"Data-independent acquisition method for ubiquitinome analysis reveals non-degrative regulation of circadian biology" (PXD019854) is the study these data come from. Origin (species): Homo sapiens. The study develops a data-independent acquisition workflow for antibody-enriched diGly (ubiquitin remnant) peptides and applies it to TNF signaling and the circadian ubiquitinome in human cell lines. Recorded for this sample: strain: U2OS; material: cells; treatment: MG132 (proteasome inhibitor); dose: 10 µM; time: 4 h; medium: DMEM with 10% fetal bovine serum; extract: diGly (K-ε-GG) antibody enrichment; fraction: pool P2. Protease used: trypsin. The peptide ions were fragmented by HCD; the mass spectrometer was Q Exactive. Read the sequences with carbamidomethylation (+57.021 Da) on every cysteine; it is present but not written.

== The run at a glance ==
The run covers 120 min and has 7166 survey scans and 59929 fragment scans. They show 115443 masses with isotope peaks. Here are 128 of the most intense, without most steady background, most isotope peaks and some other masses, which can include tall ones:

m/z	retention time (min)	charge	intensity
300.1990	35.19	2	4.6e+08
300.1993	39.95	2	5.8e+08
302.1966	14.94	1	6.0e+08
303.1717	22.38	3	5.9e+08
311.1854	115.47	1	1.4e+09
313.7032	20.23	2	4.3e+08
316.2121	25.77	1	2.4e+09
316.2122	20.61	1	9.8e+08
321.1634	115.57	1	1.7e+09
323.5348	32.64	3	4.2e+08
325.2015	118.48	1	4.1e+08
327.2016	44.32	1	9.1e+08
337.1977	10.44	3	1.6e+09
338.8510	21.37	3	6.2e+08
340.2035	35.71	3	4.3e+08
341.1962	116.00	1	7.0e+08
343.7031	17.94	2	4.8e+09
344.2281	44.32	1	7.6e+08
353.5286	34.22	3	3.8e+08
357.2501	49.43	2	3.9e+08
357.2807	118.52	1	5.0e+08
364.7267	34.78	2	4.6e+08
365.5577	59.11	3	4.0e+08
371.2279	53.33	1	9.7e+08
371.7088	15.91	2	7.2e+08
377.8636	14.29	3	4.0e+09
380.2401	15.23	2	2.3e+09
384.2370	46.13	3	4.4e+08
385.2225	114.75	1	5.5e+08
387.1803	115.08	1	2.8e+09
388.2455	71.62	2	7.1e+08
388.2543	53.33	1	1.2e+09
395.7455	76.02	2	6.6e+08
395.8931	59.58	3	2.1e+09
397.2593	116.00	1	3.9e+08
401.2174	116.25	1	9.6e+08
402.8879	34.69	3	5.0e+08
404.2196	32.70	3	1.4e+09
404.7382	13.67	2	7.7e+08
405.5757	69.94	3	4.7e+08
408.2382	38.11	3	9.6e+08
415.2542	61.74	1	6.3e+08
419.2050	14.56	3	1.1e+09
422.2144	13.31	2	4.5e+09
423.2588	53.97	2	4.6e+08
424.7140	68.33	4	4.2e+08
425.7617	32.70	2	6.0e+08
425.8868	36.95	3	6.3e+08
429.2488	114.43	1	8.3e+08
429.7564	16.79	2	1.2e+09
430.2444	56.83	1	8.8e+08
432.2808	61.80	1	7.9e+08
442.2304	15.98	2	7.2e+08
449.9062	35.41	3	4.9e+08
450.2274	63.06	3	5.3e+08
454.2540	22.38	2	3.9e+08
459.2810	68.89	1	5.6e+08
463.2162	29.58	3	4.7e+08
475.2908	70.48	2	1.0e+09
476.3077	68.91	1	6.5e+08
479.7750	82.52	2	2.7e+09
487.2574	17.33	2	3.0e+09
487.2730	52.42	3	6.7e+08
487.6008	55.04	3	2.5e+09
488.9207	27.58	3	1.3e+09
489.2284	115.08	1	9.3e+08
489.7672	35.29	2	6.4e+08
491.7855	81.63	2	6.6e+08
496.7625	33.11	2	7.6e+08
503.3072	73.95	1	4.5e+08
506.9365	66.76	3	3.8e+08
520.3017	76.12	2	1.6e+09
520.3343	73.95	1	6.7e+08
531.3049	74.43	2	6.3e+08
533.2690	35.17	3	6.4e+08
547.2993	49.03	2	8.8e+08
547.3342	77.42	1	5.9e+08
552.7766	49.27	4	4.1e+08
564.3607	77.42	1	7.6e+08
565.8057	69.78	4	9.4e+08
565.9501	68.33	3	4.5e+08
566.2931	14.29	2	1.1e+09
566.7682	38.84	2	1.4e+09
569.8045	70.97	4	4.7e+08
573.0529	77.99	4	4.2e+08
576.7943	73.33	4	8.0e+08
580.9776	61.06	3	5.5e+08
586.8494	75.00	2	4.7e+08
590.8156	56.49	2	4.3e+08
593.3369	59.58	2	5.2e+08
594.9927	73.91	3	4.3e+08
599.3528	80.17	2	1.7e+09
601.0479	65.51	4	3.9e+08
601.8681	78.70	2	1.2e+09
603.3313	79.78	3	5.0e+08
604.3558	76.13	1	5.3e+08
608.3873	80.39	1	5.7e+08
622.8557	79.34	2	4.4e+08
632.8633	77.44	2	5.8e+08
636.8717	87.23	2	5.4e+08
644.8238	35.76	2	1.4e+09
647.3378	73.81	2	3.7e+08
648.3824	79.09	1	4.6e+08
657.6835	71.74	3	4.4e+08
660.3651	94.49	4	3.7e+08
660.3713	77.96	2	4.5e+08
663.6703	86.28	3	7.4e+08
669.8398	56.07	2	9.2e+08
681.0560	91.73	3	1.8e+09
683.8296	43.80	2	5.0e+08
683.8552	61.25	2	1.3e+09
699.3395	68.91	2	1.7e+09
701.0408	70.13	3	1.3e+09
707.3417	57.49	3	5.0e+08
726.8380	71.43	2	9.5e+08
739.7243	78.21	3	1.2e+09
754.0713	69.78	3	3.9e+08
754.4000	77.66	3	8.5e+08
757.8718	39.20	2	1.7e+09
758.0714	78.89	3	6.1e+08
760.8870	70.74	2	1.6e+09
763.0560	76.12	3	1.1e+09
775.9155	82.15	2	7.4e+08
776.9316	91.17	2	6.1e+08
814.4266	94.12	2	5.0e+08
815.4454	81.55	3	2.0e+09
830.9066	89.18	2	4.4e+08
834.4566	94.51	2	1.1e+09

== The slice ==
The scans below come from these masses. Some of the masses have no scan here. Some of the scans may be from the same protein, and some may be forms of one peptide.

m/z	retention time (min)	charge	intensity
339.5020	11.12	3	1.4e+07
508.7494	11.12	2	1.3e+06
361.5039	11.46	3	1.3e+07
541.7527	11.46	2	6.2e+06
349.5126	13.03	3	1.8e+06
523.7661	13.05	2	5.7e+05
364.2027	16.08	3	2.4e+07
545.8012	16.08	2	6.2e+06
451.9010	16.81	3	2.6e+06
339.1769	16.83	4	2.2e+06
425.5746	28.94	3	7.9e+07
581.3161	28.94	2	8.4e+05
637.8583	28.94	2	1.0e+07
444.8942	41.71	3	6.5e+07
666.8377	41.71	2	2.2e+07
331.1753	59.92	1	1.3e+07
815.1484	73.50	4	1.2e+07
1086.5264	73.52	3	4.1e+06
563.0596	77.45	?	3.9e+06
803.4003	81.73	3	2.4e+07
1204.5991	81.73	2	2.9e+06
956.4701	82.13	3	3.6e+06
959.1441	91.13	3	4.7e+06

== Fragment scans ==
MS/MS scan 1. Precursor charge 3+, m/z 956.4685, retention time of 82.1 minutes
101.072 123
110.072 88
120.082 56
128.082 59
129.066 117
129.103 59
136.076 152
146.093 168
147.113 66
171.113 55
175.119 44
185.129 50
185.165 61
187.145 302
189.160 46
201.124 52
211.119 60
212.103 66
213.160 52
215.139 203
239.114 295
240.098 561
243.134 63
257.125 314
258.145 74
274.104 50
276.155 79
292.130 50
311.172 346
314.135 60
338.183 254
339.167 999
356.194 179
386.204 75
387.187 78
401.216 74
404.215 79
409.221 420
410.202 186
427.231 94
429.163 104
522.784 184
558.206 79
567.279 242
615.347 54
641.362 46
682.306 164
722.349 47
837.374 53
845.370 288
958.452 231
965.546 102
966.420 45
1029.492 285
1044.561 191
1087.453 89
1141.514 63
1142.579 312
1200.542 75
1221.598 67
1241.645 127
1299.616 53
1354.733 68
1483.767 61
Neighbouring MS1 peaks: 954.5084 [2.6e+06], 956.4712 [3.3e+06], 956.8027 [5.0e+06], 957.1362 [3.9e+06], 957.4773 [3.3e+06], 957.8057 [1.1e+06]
What each peak is: 147.113 y1 +K; 276.155 y2 +E; 404.215 y3 +Q; 567.279 y4 +Y; 682.306 y5 +D; 845.370 y6 +Y; 958.452 y7 +L; 1029.492 y8 +A; 1142.579 y9 +L; 1241.645 y10 +V; 1354.733 y11 +L; 1483.767 y12 +E; 257.125 b2 +QQ; 356.194 b3 +V; 427.231 b4 +A; 129.103 y1-H2O; 258.145 y2-H2O; 386.204 y3-H2O; 387.187 y3-NH3; 239.114 b2-H2O; 240.098 b2-NH3; 338.183 b3-H2O; 339.167 b3-NH3; 409.221 b4-H2O; 410.202 b4-NH3; 722.349 b7-H2O; 837.374 b8-H2O; 966.420 b9-H2O; 101.072 a1; 171.113 int VA; 185.129 int LA; 185.165 int LV-CO; 213.160 int LV; 215.139 int EL-CO; 243.134 int EL; 292.130 int YQ; 314.135 int PTD; 401.216 int TGK(gg); 429.163 int PTDD; 558.206 int PTDDE; 136.076 imm. Y
ID: QQVAPTDDETGK(gg)ELVLALYDYQEK
How sure: 0.99
Source protein: Spectrin alpha chain, non-erythrocytic 1 (SPTAN1, Q13813)

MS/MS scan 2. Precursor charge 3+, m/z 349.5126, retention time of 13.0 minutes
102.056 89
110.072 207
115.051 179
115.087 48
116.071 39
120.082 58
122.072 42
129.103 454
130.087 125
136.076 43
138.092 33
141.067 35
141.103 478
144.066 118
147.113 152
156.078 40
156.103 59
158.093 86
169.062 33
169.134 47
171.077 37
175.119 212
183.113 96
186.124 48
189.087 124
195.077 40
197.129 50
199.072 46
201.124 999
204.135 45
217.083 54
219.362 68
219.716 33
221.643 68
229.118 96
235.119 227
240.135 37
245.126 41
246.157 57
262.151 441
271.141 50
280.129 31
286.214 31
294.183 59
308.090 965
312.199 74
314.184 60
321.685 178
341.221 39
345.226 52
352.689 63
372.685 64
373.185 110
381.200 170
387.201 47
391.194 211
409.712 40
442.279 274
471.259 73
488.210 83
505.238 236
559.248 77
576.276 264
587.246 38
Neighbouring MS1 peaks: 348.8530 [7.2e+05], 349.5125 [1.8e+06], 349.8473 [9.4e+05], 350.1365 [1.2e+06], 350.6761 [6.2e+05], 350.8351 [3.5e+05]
What each peak is: 175.119 y1 +R; 262.151 y2 +S; 391.194 y3 +E; 505.238 y4 +N; 576.276 y5 +A; 409.712 y6++ +K(gg); 229.118 b2 +DL; 471.259 b3 +K(gg); 158.093 y1-NH3; 245.126 y2-NH3; 373.185 y3-H2O; 488.210 y4-NH3; 559.248 y5-NH3; 280.129 y5-NH3++; 201.124 a2; 102.056 imm. E
ID: DLK(gg)ANESR
How sure: 0.95
Source protein: Spectrin alpha chain, non-erythrocytic 1 (SPTAN1, Q13813)

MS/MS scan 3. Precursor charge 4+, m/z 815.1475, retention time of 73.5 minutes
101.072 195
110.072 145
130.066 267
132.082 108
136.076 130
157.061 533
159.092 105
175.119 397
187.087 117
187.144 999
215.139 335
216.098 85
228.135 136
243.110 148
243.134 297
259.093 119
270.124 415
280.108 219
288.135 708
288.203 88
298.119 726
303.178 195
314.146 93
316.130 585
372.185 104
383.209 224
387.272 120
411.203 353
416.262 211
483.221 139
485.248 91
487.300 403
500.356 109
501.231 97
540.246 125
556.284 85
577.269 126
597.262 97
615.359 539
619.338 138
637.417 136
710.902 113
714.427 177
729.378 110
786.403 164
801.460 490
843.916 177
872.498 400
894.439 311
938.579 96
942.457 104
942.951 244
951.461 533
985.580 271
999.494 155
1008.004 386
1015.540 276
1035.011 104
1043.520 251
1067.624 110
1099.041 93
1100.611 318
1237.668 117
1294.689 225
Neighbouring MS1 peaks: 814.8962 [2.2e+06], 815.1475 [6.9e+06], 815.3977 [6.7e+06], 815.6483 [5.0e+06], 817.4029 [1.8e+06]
What each peak is: 175.119 y1 +R; 303.178 y2 +Q; 416.262 y3 +L; 487.300 y4 +A; 615.359 y5 +Q; 714.427 y6 +V; 801.460 y7 +S; 872.498 y8 +A; 985.580 y9 +L; 1100.611 y10 +D; 1237.668 y11 +H; 619.338 y11++; 1294.689 y12 +G; 729.378 y13++ +Y; 786.403 y14++ +N; 843.916 y15++ +D; 894.439 y16++ +T; 951.461 y17++ +N; 1008.004 y18++ +L; 1043.520 y19++ +A; 316.130 b2 +EW; 942.457 y17-H2O++; 942.951 y17-NH3++; 999.494 y18-NH3++; 1035.011 y19-NH3++; 1099.041 y20-NH3++; 298.119 b2-H2O; 411.203 b3-H2O; 540.246 b4-H2O; 577.269 b8-H2O++; 288.135 a2; 215.139 int IE-CO; 216.098 int NT; 228.135 int LN; 243.110 int NQ; 243.134 int IE; 259.093 int EE; 314.146 int NQA; 483.221 int EEK(gg)-H2O; 485.248 int K(gg)NQ; 501.231 int EEK(gg); 556.284 int K(gg)NQA; 101.072 imm. Q; 110.072 imm. H; 136.076 imm. Y; 159.092 imm. W
ID: EWIEEK(gg)NQALNTDNYGHDLASVQALQR via the M+1 peak
How sure: 0.95
Source protein: Spectrin alpha chain, non-erythrocytic 1 (SPTAN1, Q13813)

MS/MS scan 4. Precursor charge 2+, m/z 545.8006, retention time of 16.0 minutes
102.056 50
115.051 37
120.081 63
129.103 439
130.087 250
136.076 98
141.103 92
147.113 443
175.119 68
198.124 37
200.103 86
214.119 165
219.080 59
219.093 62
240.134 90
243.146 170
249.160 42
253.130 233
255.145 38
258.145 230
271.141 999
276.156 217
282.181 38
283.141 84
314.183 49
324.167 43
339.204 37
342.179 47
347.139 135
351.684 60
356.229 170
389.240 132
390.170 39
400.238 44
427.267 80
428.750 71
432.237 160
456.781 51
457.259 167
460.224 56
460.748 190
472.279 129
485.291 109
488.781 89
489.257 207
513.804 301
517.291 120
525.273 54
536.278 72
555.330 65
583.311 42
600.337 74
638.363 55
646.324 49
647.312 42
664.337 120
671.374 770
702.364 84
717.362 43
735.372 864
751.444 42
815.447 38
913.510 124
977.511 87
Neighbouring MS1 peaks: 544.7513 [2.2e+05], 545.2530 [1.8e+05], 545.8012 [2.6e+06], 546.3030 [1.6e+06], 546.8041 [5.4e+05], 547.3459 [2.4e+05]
What each peak is: 147.113 y1 +K; 276.156 y2 +E; 389.240 y3 +I; 536.278 y4 +M(ox); 664.337 y5 +Q; 735.372 y6 +A; 977.511 y7 +K(gg); 489.257 y7++; 356.229 b2 +LK(gg); 427.267 b3 +A; 555.330 b4 +Q; 702.364 b5 +M(ox); 351.684 b5++; 815.447 b6 +I; 129.103 y1-H2O; 130.087 y1-NH3; 258.145 y2-H2O; 472.279 y4-CH4SO; 600.337 y5-CH4SO; 646.324 y5-H2O; 647.312 y5-NH3; 671.374 y6-CH4SO; 717.362 y6-H2O; 913.510 y7-CH4SO; 457.259 y7-CH4SO++; 339.204 b2-NH3; 638.363 b5-CH4SO; 751.444 b6-CH4SO; 513.804 precursor-CH4SO++; 347.139 int AQM(ox); 390.170 int M(ox)IE; 460.224 int AQM(ox)I; 102.056 imm. E
ID: LK(gg)AQM(ox)IEK
How sure: 0.99
Source protein: Spectrin alpha chain, non-erythrocytic 1 (SPTAN1, Q13813)

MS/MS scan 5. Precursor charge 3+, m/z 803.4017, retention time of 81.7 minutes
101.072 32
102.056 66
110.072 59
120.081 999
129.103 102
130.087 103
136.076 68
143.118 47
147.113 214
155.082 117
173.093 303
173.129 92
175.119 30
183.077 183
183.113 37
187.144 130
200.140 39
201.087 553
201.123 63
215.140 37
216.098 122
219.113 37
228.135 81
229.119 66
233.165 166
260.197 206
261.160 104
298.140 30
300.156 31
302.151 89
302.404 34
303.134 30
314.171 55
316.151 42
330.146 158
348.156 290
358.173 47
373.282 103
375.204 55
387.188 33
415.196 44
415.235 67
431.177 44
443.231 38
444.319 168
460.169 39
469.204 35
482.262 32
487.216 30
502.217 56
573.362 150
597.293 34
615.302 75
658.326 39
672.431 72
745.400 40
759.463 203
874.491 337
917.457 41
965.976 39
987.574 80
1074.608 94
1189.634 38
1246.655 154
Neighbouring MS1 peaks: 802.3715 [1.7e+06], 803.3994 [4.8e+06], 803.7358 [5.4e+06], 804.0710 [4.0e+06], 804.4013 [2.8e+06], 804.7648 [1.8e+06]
What each peak is: 147.113 y1 +K; 260.197 y2 +I; 373.282 y3 +L; 187.144 y3++; 444.319 y4 +A; 573.362 y5 +E; 672.431 y6 +V; 759.463 y7 +S; 874.491 y8 +D; 987.574 y9 +L; 1074.608 y10 +S; 1189.634 y11 +D; 1246.655 y12 +G; 917.457 y16++; 201.087 b2 +EA; 348.156 b3 +F; 129.103 y1-H2O; 130.087 y1-NH3; 965.976 y17-NH3++; 183.077 b2-H2O; 330.146 b3-H2O; 443.231 b4-H2O; 658.326 b6-H2O; 102.056 a1; 173.093 a2; 173.129 int SL-CO; 183.113 int SL-H2O; 200.140 int LN-CO; 201.123 int SL; 216.098 int NT; 219.113 int AF; 228.135 int LN; 229.119 int LD; 233.165 int FL-CO; 261.160 int FL; 298.140 int DSL-H2O; 300.156 int VEA; 314.171 int EAL; 316.151 int DSL; 358.173 int DK(gg); 375.204 int FLN; 387.188 int SVEA; 415.196 int DK(gg)G; 431.177 int DSLD; 460.169 int NTED; 469.204 int EDK(gg)-H2O; 487.216 int EDK(gg); 120.081 imm. F
ID: EAFLNTEDK(gg)GDSLDSVEALIK
How sure: 0.99
Source protein: Spectrin alpha chain, non-erythrocytic 1 (SPTAN1, Q13813)

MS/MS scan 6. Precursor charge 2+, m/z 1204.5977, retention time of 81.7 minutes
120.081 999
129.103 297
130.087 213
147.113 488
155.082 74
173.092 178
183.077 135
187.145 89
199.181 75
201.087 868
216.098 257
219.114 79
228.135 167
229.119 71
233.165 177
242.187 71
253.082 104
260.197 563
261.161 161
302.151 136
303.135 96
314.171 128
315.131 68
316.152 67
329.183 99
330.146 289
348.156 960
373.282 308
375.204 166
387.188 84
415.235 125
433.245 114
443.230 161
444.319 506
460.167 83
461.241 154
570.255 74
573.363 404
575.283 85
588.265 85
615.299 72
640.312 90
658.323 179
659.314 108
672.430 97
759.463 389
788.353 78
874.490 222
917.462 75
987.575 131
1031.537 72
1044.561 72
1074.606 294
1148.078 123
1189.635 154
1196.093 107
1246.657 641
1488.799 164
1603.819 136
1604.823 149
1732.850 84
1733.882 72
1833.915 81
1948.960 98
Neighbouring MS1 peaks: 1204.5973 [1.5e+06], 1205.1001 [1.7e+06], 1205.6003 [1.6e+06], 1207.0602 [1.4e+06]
Same neutral mass as scan 5, in a different charge state and at about the same time. Shared peaks include scan 5's y6, y7, y8, y9, y10, y11, y12 and y16++.
What each peak is: 147.113 y1 +K; 260.197 y2 +I; 373.282 y3 +L; 444.319 y4 +A; 573.363 y5 +E; 672.430 y6 +V; 759.463 y7 +S; 874.490 y8 +D; 987.575 y9 +L; 1074.606 y10 +S; 1189.635 y11 +D; 1246.657 y12 +G; 1488.799 y13 +K(gg); 1603.819 y14 +D; 1732.850 y15 +E; 1833.915 y16 +T; 917.462 y16++; 201.087 b2 +EA; 348.156 b3 +F; 461.241 b4 +L; 575.283 b5 +N; 129.103 y1-H2O; 130.087 y1-NH3; 242.187 y2-H2O; 183.077 b2-H2O; 330.146 b3-H2O; 443.230 b4-H2O; 658.323 b6-H2O; 788.353 b7-NH3; 173.092 a2; 433.245 a4; 1196.093 precursor-NH3++; 216.098 int NT; 219.114 int AF; 228.135 int LN; 229.119 int LD; 233.165 int FL-CO; 261.161 int FL; 314.171 int EAL; 316.152 int DSL; 329.183 int LNT; 375.204 int FLN; 387.188 int SVEA; 460.167 int NTED; 588.265 int TEDK(gg); 120.081 imm. F; 1604.823 y14 iso1
ID: EAFLNTEDK(gg)GDSLDSVEALIK
How sure: 0.99
Source protein: Spectrin alpha chain, non-erythrocytic 1 (SPTAN1, Q13813)

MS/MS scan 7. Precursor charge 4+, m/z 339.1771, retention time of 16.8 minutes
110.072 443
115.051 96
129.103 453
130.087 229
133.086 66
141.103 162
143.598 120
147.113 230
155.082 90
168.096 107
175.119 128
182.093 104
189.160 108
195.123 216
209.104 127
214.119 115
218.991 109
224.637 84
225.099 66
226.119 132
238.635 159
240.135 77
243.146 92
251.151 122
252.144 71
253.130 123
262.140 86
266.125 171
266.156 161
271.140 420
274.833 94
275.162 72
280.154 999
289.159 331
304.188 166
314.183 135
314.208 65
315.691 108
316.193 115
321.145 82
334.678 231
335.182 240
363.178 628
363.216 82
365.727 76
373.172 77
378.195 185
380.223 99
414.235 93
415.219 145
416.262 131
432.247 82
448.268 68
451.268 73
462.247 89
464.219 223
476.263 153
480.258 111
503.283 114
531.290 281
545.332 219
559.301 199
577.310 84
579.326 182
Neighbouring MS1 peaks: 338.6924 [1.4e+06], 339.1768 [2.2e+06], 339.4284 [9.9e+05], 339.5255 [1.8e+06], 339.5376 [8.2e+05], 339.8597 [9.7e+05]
What each peak is: 175.119 y1 +R; 416.262 y3 +LQ; 531.290 y4 +D; 334.678 y5++ +H; 378.195 y6++ +S; 464.219 y8++ +GD; 314.183 b2 +AK(gg); 110.072 imm. H
ID: AK(gg)LGDSHDLQR
How sure: 0.99
Source protein: Spectrin alpha chain, non-erythrocytic 1 (SPTAN1, Q13813)

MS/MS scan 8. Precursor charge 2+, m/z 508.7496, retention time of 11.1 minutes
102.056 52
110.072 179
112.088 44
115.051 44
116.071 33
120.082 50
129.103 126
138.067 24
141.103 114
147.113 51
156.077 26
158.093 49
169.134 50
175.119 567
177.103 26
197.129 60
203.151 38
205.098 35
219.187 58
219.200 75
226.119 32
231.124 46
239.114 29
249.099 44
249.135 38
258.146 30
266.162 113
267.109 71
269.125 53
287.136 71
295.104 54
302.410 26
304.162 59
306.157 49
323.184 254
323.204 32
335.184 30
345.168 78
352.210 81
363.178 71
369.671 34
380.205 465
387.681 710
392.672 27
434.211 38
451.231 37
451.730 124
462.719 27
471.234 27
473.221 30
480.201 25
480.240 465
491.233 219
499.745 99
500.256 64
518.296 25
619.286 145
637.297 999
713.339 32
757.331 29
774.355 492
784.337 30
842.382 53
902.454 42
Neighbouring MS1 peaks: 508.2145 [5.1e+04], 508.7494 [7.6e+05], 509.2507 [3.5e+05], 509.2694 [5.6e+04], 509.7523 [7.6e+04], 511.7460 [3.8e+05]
What each peak is: 175.119 y1 +R; 304.162 y2 +E; 451.231 y3 +F; 637.297 y5 +EG; 774.355 y6 +H; 387.681 y6++; 380.205 b2 +K(gg)H; 713.339 b5 +EGF; 842.382 b6 +E; 158.093 y1-NH3; 287.136 y2-NH3; 619.286 y5-H2O; 757.331 y6-NH3; 363.178 b2-NH3; 491.233 b3-H2O; 352.210 a2; 499.745 precursor-H2O++; 177.103 int GF-CO; 205.098 int GF; 239.114 int HE-CO; 249.099 int HE-H2O; 267.109 int HE; 102.056 imm. E; 110.072 imm. H; 112.088 imm. R-NH3; 120.082 imm. F
ID: K(gg)HEGFER
How sure: 0.98
Source protein: Spectrin alpha chain, non-erythrocytic 1 (SPTAN1, Q13813)

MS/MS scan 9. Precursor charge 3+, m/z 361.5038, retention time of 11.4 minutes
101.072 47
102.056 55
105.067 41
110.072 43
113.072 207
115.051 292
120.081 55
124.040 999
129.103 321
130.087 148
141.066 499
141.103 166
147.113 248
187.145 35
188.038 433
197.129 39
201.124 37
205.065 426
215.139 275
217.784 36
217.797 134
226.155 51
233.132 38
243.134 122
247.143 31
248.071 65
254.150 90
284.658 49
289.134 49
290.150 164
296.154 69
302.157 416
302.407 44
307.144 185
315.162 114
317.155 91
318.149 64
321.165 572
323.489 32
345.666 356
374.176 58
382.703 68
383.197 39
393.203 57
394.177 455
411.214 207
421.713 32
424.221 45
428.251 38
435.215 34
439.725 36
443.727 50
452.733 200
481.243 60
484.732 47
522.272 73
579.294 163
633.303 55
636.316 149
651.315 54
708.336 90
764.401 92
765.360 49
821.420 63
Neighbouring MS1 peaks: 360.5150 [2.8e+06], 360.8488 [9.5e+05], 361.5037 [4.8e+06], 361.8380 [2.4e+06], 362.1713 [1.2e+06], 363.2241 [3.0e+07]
What each peak is: 147.113 y1 +K; 307.144 y2 +C; 394.177 y3 +S; 636.316 y4 +K(gg); 765.360 y5 +E; 439.725 y6++ +L; 205.065 b2 +GM(ox); 318.149 b3 +L; 129.103 y1-H2O; 130.087 y1-NH3; 289.134 y2-H2O; 374.176 y5-H2O++; 141.066 b2-CH4SO; 254.150 b3-CH4SO; 102.056 imm. E
ID: GM(ox)LEK(gg)SCK
How sure: 0.99
Source protein: Spectrin alpha chain, non-erythrocytic 1 (SPTAN1, Q13813)

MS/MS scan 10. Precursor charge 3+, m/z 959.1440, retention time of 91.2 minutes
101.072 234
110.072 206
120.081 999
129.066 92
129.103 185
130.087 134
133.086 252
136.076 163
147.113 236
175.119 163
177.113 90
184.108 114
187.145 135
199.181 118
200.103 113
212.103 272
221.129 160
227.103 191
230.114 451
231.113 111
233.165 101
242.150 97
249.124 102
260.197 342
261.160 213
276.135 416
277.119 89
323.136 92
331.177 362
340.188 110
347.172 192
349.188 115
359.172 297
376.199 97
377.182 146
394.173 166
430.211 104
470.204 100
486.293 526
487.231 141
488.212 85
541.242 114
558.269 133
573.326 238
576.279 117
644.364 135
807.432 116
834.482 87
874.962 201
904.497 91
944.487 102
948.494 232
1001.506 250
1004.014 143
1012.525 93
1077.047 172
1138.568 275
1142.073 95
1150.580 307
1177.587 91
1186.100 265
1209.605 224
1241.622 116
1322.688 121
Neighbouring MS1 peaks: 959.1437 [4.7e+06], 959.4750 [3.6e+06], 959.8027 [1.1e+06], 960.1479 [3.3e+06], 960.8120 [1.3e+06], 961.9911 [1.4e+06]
What each peak is: 147.113 y1 +K; 260.197 y2 +I; 486.293 y4 +PE; 573.326 y5 +S; 644.364 y6 +A; 807.432 y7 +Y; 944.487 y8 +H; 1001.506 y9 +G; 1138.568 y10 +H; 1209.605 y11 +A; 1322.688 y12 +L; 874.962 y16++; 948.494 y17++ +F; 1012.525 y18++ +Q; 1077.047 y19++ +E; 1150.580 y20++ +F; 1186.100 y21++ +A; 129.066 b2 +AG; 230.114 b3 +T; 377.182 b4 +F; 576.279 b6 +QA; 129.103 y1-H2O; 130.087 y1-NH3; 1004.014 y18-NH3++; 1142.073 y20-NH3++; 1177.587 y21-NH3++; 1241.622 y22-NH3++; 212.103 b3-H2O; 359.172 b4-H2O; 487.231 b5-H2O; 488.212 b5-NH3; 558.269 b6-H2O; 101.072 a2; 349.188 a4; 200.103 int QA; 221.129 int TF-CO; 227.103 int PE; 231.113 int TF-H2O; 242.150 int QL; 249.124 int TF; 276.135 int FQ; 277.119 int FE; 340.188 int PEI; 347.172 int FQA; 110.072 imm. H; 120.081 imm. F; 136.076 imm. Y
ID: AGTFQAFEQFGQQLLAHGHYASPEIK
How sure: 0.99
Source protein: Spectrin alpha chain, non-erythrocytic 1 (SPTAN1, Q13813)

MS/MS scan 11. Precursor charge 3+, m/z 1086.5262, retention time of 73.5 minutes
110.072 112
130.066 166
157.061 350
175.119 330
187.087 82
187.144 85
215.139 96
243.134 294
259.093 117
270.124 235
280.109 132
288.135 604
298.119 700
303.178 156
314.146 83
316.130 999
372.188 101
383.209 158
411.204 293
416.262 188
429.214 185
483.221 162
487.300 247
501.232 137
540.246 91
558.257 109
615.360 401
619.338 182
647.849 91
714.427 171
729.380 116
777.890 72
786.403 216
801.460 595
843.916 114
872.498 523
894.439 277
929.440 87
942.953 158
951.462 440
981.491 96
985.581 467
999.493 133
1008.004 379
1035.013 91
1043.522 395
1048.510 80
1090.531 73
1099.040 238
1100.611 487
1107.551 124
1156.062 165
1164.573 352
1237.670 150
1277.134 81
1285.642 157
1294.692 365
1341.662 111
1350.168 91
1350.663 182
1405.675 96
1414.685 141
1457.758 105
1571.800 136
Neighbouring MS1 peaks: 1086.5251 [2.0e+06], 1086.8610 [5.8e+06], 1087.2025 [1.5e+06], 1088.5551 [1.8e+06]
What each peak is: 175.119 y1 +R; 303.178 y2 +Q; 416.262 y3 +L; 487.300 y4 +A; 615.360 y5 +Q; 714.427 y6 +V; 801.460 y7 +S; 872.498 y8 +A; 985.581 y9 +L; 1100.611 y10 +D; 1237.670 y11 +H; 619.338 y11++; 1294.692 y12 +G; 647.849 y12++; 1457.758 y13 +Y; 729.380 y13++; 1571.800 y14 +N; 786.403 y14++; 843.916 y15++ +D; 894.439 y16++ +T; 951.462 y17++ +N; 1008.004 y18++ +L; 1043.522 y19++ +A; 1107.551 y20++ +Q; 1164.573 y21++ +N; 1285.642 y22++ +K(gg); 1350.168 y23++ +E; 1414.685 y24++ +E; 316.130 b2 +EW; 429.214 b3 +I; 558.257 b4 +E; 929.440 b6 +EK(gg); 777.890 y14-NH3++; 942.953 y17-NH3++; 999.493 y18-NH3++; 1035.013 y19-NH3++; 1099.040 y20-NH3++; 1156.062 y21-NH3++; 1277.134 y22-NH3++; 1341.662 y23-NH3++; 1405.675 y24-H2O++; 298.119 b2-H2O; 411.204 b3-H2O; 540.246 b4-H2O; 288.135 a2; 215.139 int IE-CO; 243.134 int IE; 259.093 int EE; 314.146 int NQA; 372.188 int EK(gg); 483.221 int EEK(gg)-H2O; 501.232 int EEK(gg); 110.072 imm. H; 1350.663 y23++ iso1
ID: EWIEEK(gg)NQALNTDNYGHDLASVQALQR via the M+1 peak
How sure: 0.99
Source protein: Spectrin alpha chain, non-erythrocytic 1 (SPTAN1, Q13813)

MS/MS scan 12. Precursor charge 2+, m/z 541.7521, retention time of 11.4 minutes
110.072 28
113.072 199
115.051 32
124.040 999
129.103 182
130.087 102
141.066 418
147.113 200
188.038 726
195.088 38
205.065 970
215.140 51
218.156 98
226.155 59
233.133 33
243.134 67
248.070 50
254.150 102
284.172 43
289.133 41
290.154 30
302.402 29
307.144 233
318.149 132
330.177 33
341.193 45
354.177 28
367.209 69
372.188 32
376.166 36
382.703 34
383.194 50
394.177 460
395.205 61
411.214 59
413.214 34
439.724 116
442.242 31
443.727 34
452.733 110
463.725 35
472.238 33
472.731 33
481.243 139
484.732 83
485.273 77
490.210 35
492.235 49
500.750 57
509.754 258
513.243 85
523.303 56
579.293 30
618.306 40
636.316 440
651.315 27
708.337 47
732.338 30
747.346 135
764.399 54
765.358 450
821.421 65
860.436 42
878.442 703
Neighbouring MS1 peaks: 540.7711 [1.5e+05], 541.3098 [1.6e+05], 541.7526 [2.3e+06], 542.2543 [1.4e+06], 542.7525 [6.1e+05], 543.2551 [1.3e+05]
The same neutral mass as scan 9, at another charge and at about the same time. Shared peaks include scan 9's b2, b3, y1, y2, y3, y4, y5 and y6++.
What each peak is: 147.113 y1 +K; 307.144 y2 +C; 394.177 y3 +S; 636.316 y4 +K(gg); 765.358 y5 +E; 878.442 y6 +L; 439.724 y6++; 513.243 y7++ +M(ox); 205.065 b2 +GM(ox); 318.149 b3 +L; 129.103 y1-H2O; 130.087 y1-NH3; 289.133 y2-H2O; 376.166 y3-H2O; 618.306 y4-H2O; 747.346 y5-H2O; 860.436 y6-H2O; 481.243 y7-CH4SO++; 141.066 b2-CH4SO; 254.150 b3-CH4SO; 383.194 b4-CH4SO; 290.154 a3; 509.754 precursor-CH4SO++; 215.140 int LE-CO; 243.134 int LE; 248.070 int SC; 330.177 int K(gg)S; 354.177 int EK(gg)-H2O; 372.188 int EK(gg); 485.273 int LEK(gg); 490.210 int K(gg)SC
ID: GM(ox)LEK(gg)SCK
How sure: 0.99
Source protein: Spectrin alpha chain, non-erythrocytic 1 (SPTAN1, Q13813)

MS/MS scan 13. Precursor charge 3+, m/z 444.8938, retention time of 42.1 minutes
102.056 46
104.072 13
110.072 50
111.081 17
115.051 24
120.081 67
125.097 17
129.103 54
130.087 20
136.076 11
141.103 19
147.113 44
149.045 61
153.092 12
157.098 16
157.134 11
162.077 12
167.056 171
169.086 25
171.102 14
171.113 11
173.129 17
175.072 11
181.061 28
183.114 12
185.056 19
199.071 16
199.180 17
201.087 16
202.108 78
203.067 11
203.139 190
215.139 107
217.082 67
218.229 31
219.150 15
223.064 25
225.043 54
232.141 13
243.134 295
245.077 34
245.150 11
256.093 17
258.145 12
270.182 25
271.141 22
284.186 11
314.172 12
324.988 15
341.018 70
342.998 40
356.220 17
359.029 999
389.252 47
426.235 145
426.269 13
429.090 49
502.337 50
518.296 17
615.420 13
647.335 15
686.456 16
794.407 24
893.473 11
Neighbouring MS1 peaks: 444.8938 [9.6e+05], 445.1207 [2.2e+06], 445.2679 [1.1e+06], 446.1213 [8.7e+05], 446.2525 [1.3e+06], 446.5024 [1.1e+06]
What each peak is: 147.113 y1 +K; 389.252 y2 +K(gg); 502.337 y3 +L; 615.420 y4 +L; 686.456 y5 +A; 245.077 b2 +DE; 129.103 y1-H2O; 130.087 y1-NH3; 217.082 a2; 102.056 imm. E
ID: DEDSAEALLK(gg)K
How sure: 0.90
Source protein: Spectrin alpha chain, non-erythrocytic 1 (SPTAN1, Q13813)

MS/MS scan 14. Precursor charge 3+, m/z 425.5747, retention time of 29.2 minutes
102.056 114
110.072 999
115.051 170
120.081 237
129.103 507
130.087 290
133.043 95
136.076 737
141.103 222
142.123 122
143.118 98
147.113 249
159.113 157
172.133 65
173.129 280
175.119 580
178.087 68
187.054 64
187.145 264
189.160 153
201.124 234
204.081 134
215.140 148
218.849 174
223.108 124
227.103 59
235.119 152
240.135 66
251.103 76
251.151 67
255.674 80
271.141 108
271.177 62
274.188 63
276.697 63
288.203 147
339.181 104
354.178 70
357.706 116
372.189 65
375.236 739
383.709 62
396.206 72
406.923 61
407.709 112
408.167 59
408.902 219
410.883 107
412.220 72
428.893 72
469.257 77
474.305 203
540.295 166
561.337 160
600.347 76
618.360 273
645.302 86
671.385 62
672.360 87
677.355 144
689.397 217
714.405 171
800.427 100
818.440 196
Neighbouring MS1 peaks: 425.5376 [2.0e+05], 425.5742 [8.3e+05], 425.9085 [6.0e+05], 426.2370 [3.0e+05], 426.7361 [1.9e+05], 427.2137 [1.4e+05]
What each peak is: 175.119 y1 +R; 288.203 y2 +L; 375.236 y3 +S; 474.305 y4 +V; 561.337 y5 +S; 618.360 y6 +G; 689.397 y7 +A; 818.440 y8 +E; 215.140 b2 +IT; 271.177 y2-NH3; 600.347 y6-H2O; 671.385 y7-H2O; 800.427 y8-H2O; 187.145 a2; 102.056 imm. E
ID: ITK(gg)EAGSVSLR
How sure: 0.99
Source protein: Spectrin alpha chain, non-erythrocytic 1 (SPTAN1, Q13813)

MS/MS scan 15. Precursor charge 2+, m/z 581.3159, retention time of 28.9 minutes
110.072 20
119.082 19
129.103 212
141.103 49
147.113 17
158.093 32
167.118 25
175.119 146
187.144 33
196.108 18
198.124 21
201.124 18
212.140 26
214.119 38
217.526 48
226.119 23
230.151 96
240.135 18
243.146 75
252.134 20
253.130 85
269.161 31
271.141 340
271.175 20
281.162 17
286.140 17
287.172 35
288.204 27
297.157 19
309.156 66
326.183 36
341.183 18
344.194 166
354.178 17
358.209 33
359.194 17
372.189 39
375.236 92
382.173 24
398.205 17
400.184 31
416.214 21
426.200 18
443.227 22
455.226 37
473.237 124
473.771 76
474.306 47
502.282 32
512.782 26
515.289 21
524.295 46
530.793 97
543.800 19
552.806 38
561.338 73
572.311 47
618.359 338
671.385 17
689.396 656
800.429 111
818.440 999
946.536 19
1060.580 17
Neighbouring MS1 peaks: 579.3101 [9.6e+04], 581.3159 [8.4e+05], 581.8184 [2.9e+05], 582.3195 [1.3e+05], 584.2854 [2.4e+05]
Compared with scan 14, the neutral mass is about 113.09 Da lighter. The two peak together, so the shorter may have broken off the longer in the ion source. Shared peaks include scan 14's y1, y2, y3, y4, y5, y6, y7 and y8.
What each peak is: 175.119 y1 +R; 288.204 y2 +L; 375.236 y3 +S; 474.306 y4 +V; 561.338 y5 +S; 618.359 y6 +G; 689.396 y7 +A; 818.440 y8 +E; 1060.580 y9 +K(gg); 530.793 y9++; 344.194 b2 +TK(gg); 473.237 b3 +E; 158.093 y1-NH3; 271.175 y2-NH3; 358.209 y3-NH3; 671.385 y7-H2O; 800.429 y8-H2O; 326.183 b2-H2O; 455.226 b3-H2O; 572.311 precursor-H2O++; 201.124 int SL; 354.178 int K(gg)E-H2O; 372.189 int K(gg)E; 443.227 int K(gg)EA
ID: TK(gg)EAGSVSLR
How sure: 0.99
Source protein: Spectrin alpha chain, non-erythrocytic 1 (SPTAN1, Q13813)

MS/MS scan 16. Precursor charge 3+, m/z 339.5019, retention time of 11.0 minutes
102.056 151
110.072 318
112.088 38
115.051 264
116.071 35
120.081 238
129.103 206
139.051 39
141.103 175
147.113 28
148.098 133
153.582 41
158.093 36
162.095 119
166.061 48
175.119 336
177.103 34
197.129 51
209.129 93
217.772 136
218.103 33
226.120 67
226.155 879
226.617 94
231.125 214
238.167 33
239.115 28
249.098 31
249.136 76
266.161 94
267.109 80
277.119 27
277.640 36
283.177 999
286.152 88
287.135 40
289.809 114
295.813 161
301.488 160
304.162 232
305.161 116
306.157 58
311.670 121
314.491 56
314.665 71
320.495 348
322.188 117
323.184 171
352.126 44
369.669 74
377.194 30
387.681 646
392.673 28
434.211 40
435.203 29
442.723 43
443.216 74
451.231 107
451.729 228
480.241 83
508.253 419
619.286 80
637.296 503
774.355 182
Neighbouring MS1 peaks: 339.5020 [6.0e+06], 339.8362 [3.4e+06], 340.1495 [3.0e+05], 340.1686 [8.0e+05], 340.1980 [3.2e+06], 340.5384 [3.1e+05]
Same neutral mass as scan 8, in a different charge state and at about the same time. Recurring here: that scan's y1, y2, y3, y5, y6 and y6++.
What each peak is: 175.119 y1 +R; 304.162 y2 +E; 451.231 y3 +F; 226.120 y3++; 508.253 y4 +G; 637.296 y5 +E; 774.355 y6 +H; 387.681 y6++; 158.093 y1-NH3; 286.152 y2-H2O; 287.135 y2-NH3; 619.286 y5-H2O; 102.056 imm. E; 110.072 imm. H; 112.088 imm. R-NH3; 120.081 imm. F
ID: K(gg)HEGFER
How sure: 0.99
Source protein: Spectrin alpha chain, non-erythrocytic 1 (SPTAN1, Q13813)

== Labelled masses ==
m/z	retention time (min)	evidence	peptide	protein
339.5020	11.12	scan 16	K(gg)HEGFER	SPTAN1
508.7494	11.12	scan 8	K(gg)HEGFER	SPTAN1
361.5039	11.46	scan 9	GM(ox)LEK(gg)SCK	SPTAN1
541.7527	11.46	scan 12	GM(ox)LEK(gg)SCK	SPTAN1
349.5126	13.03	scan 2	DLK(gg)ANESR	SPTAN1
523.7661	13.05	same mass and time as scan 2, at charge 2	DLK(gg)ANESR	SPTAN1
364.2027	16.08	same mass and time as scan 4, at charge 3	LK(gg)AQM(ox)IEK	SPTAN1
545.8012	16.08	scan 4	LK(gg)AQM(ox)IEK	SPTAN1
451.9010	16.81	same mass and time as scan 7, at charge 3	AK(gg)LGDSHDLQR	SPTAN1
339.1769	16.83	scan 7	AK(gg)LGDSHDLQR	SPTAN1
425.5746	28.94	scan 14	ITK(gg)EAGSVSLR	SPTAN1
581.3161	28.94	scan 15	TK(gg)EAGSVSLR	SPTAN1
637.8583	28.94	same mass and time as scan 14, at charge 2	ITK(gg)EAGSVSLR	SPTAN1
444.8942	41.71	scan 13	DEDSAEALLK(gg)K	SPTAN1
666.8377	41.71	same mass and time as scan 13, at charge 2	DEDSAEALLK(gg)K	SPTAN1
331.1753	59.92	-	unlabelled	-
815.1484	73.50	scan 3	EWIEEK(gg)NQALNTDNYGHDLASVQALQR via the M+1 peak	SPTAN1
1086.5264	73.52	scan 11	EWIEEK(gg)NQALNTDNYGHDLASVQALQR via the M+1 peak	SPTAN1
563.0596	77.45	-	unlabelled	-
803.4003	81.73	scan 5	EAFLNTEDK(gg)GDSLDSVEALIK	SPTAN1
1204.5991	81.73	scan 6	EAFLNTEDK(gg)GDSLDSVEALIK	SPTAN1
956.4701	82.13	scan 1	QQVAPTDDETGK(gg)ELVLALYDYQEK	SPTAN1
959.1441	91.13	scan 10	AGTFQAFEQFGQQLLAHGHYASPEIK	SPTAN1

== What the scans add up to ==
- Scans 1, 2, 3, 4, 5, 6, 7, 8, 9, 10, 11, 12, 13, 14, 15 and 16: 12 peptides of Spectrin alpha chain, non-erythrocytic 1 (SPTAN1, Q13813). These scans cover residues 921-931, 958-981, 1055-1065, 1085-1092, 1139-1146, 1247-1280, 1333-1343, 1392-1417, 1465-1485 and 1536-1543 of its 2472 residues.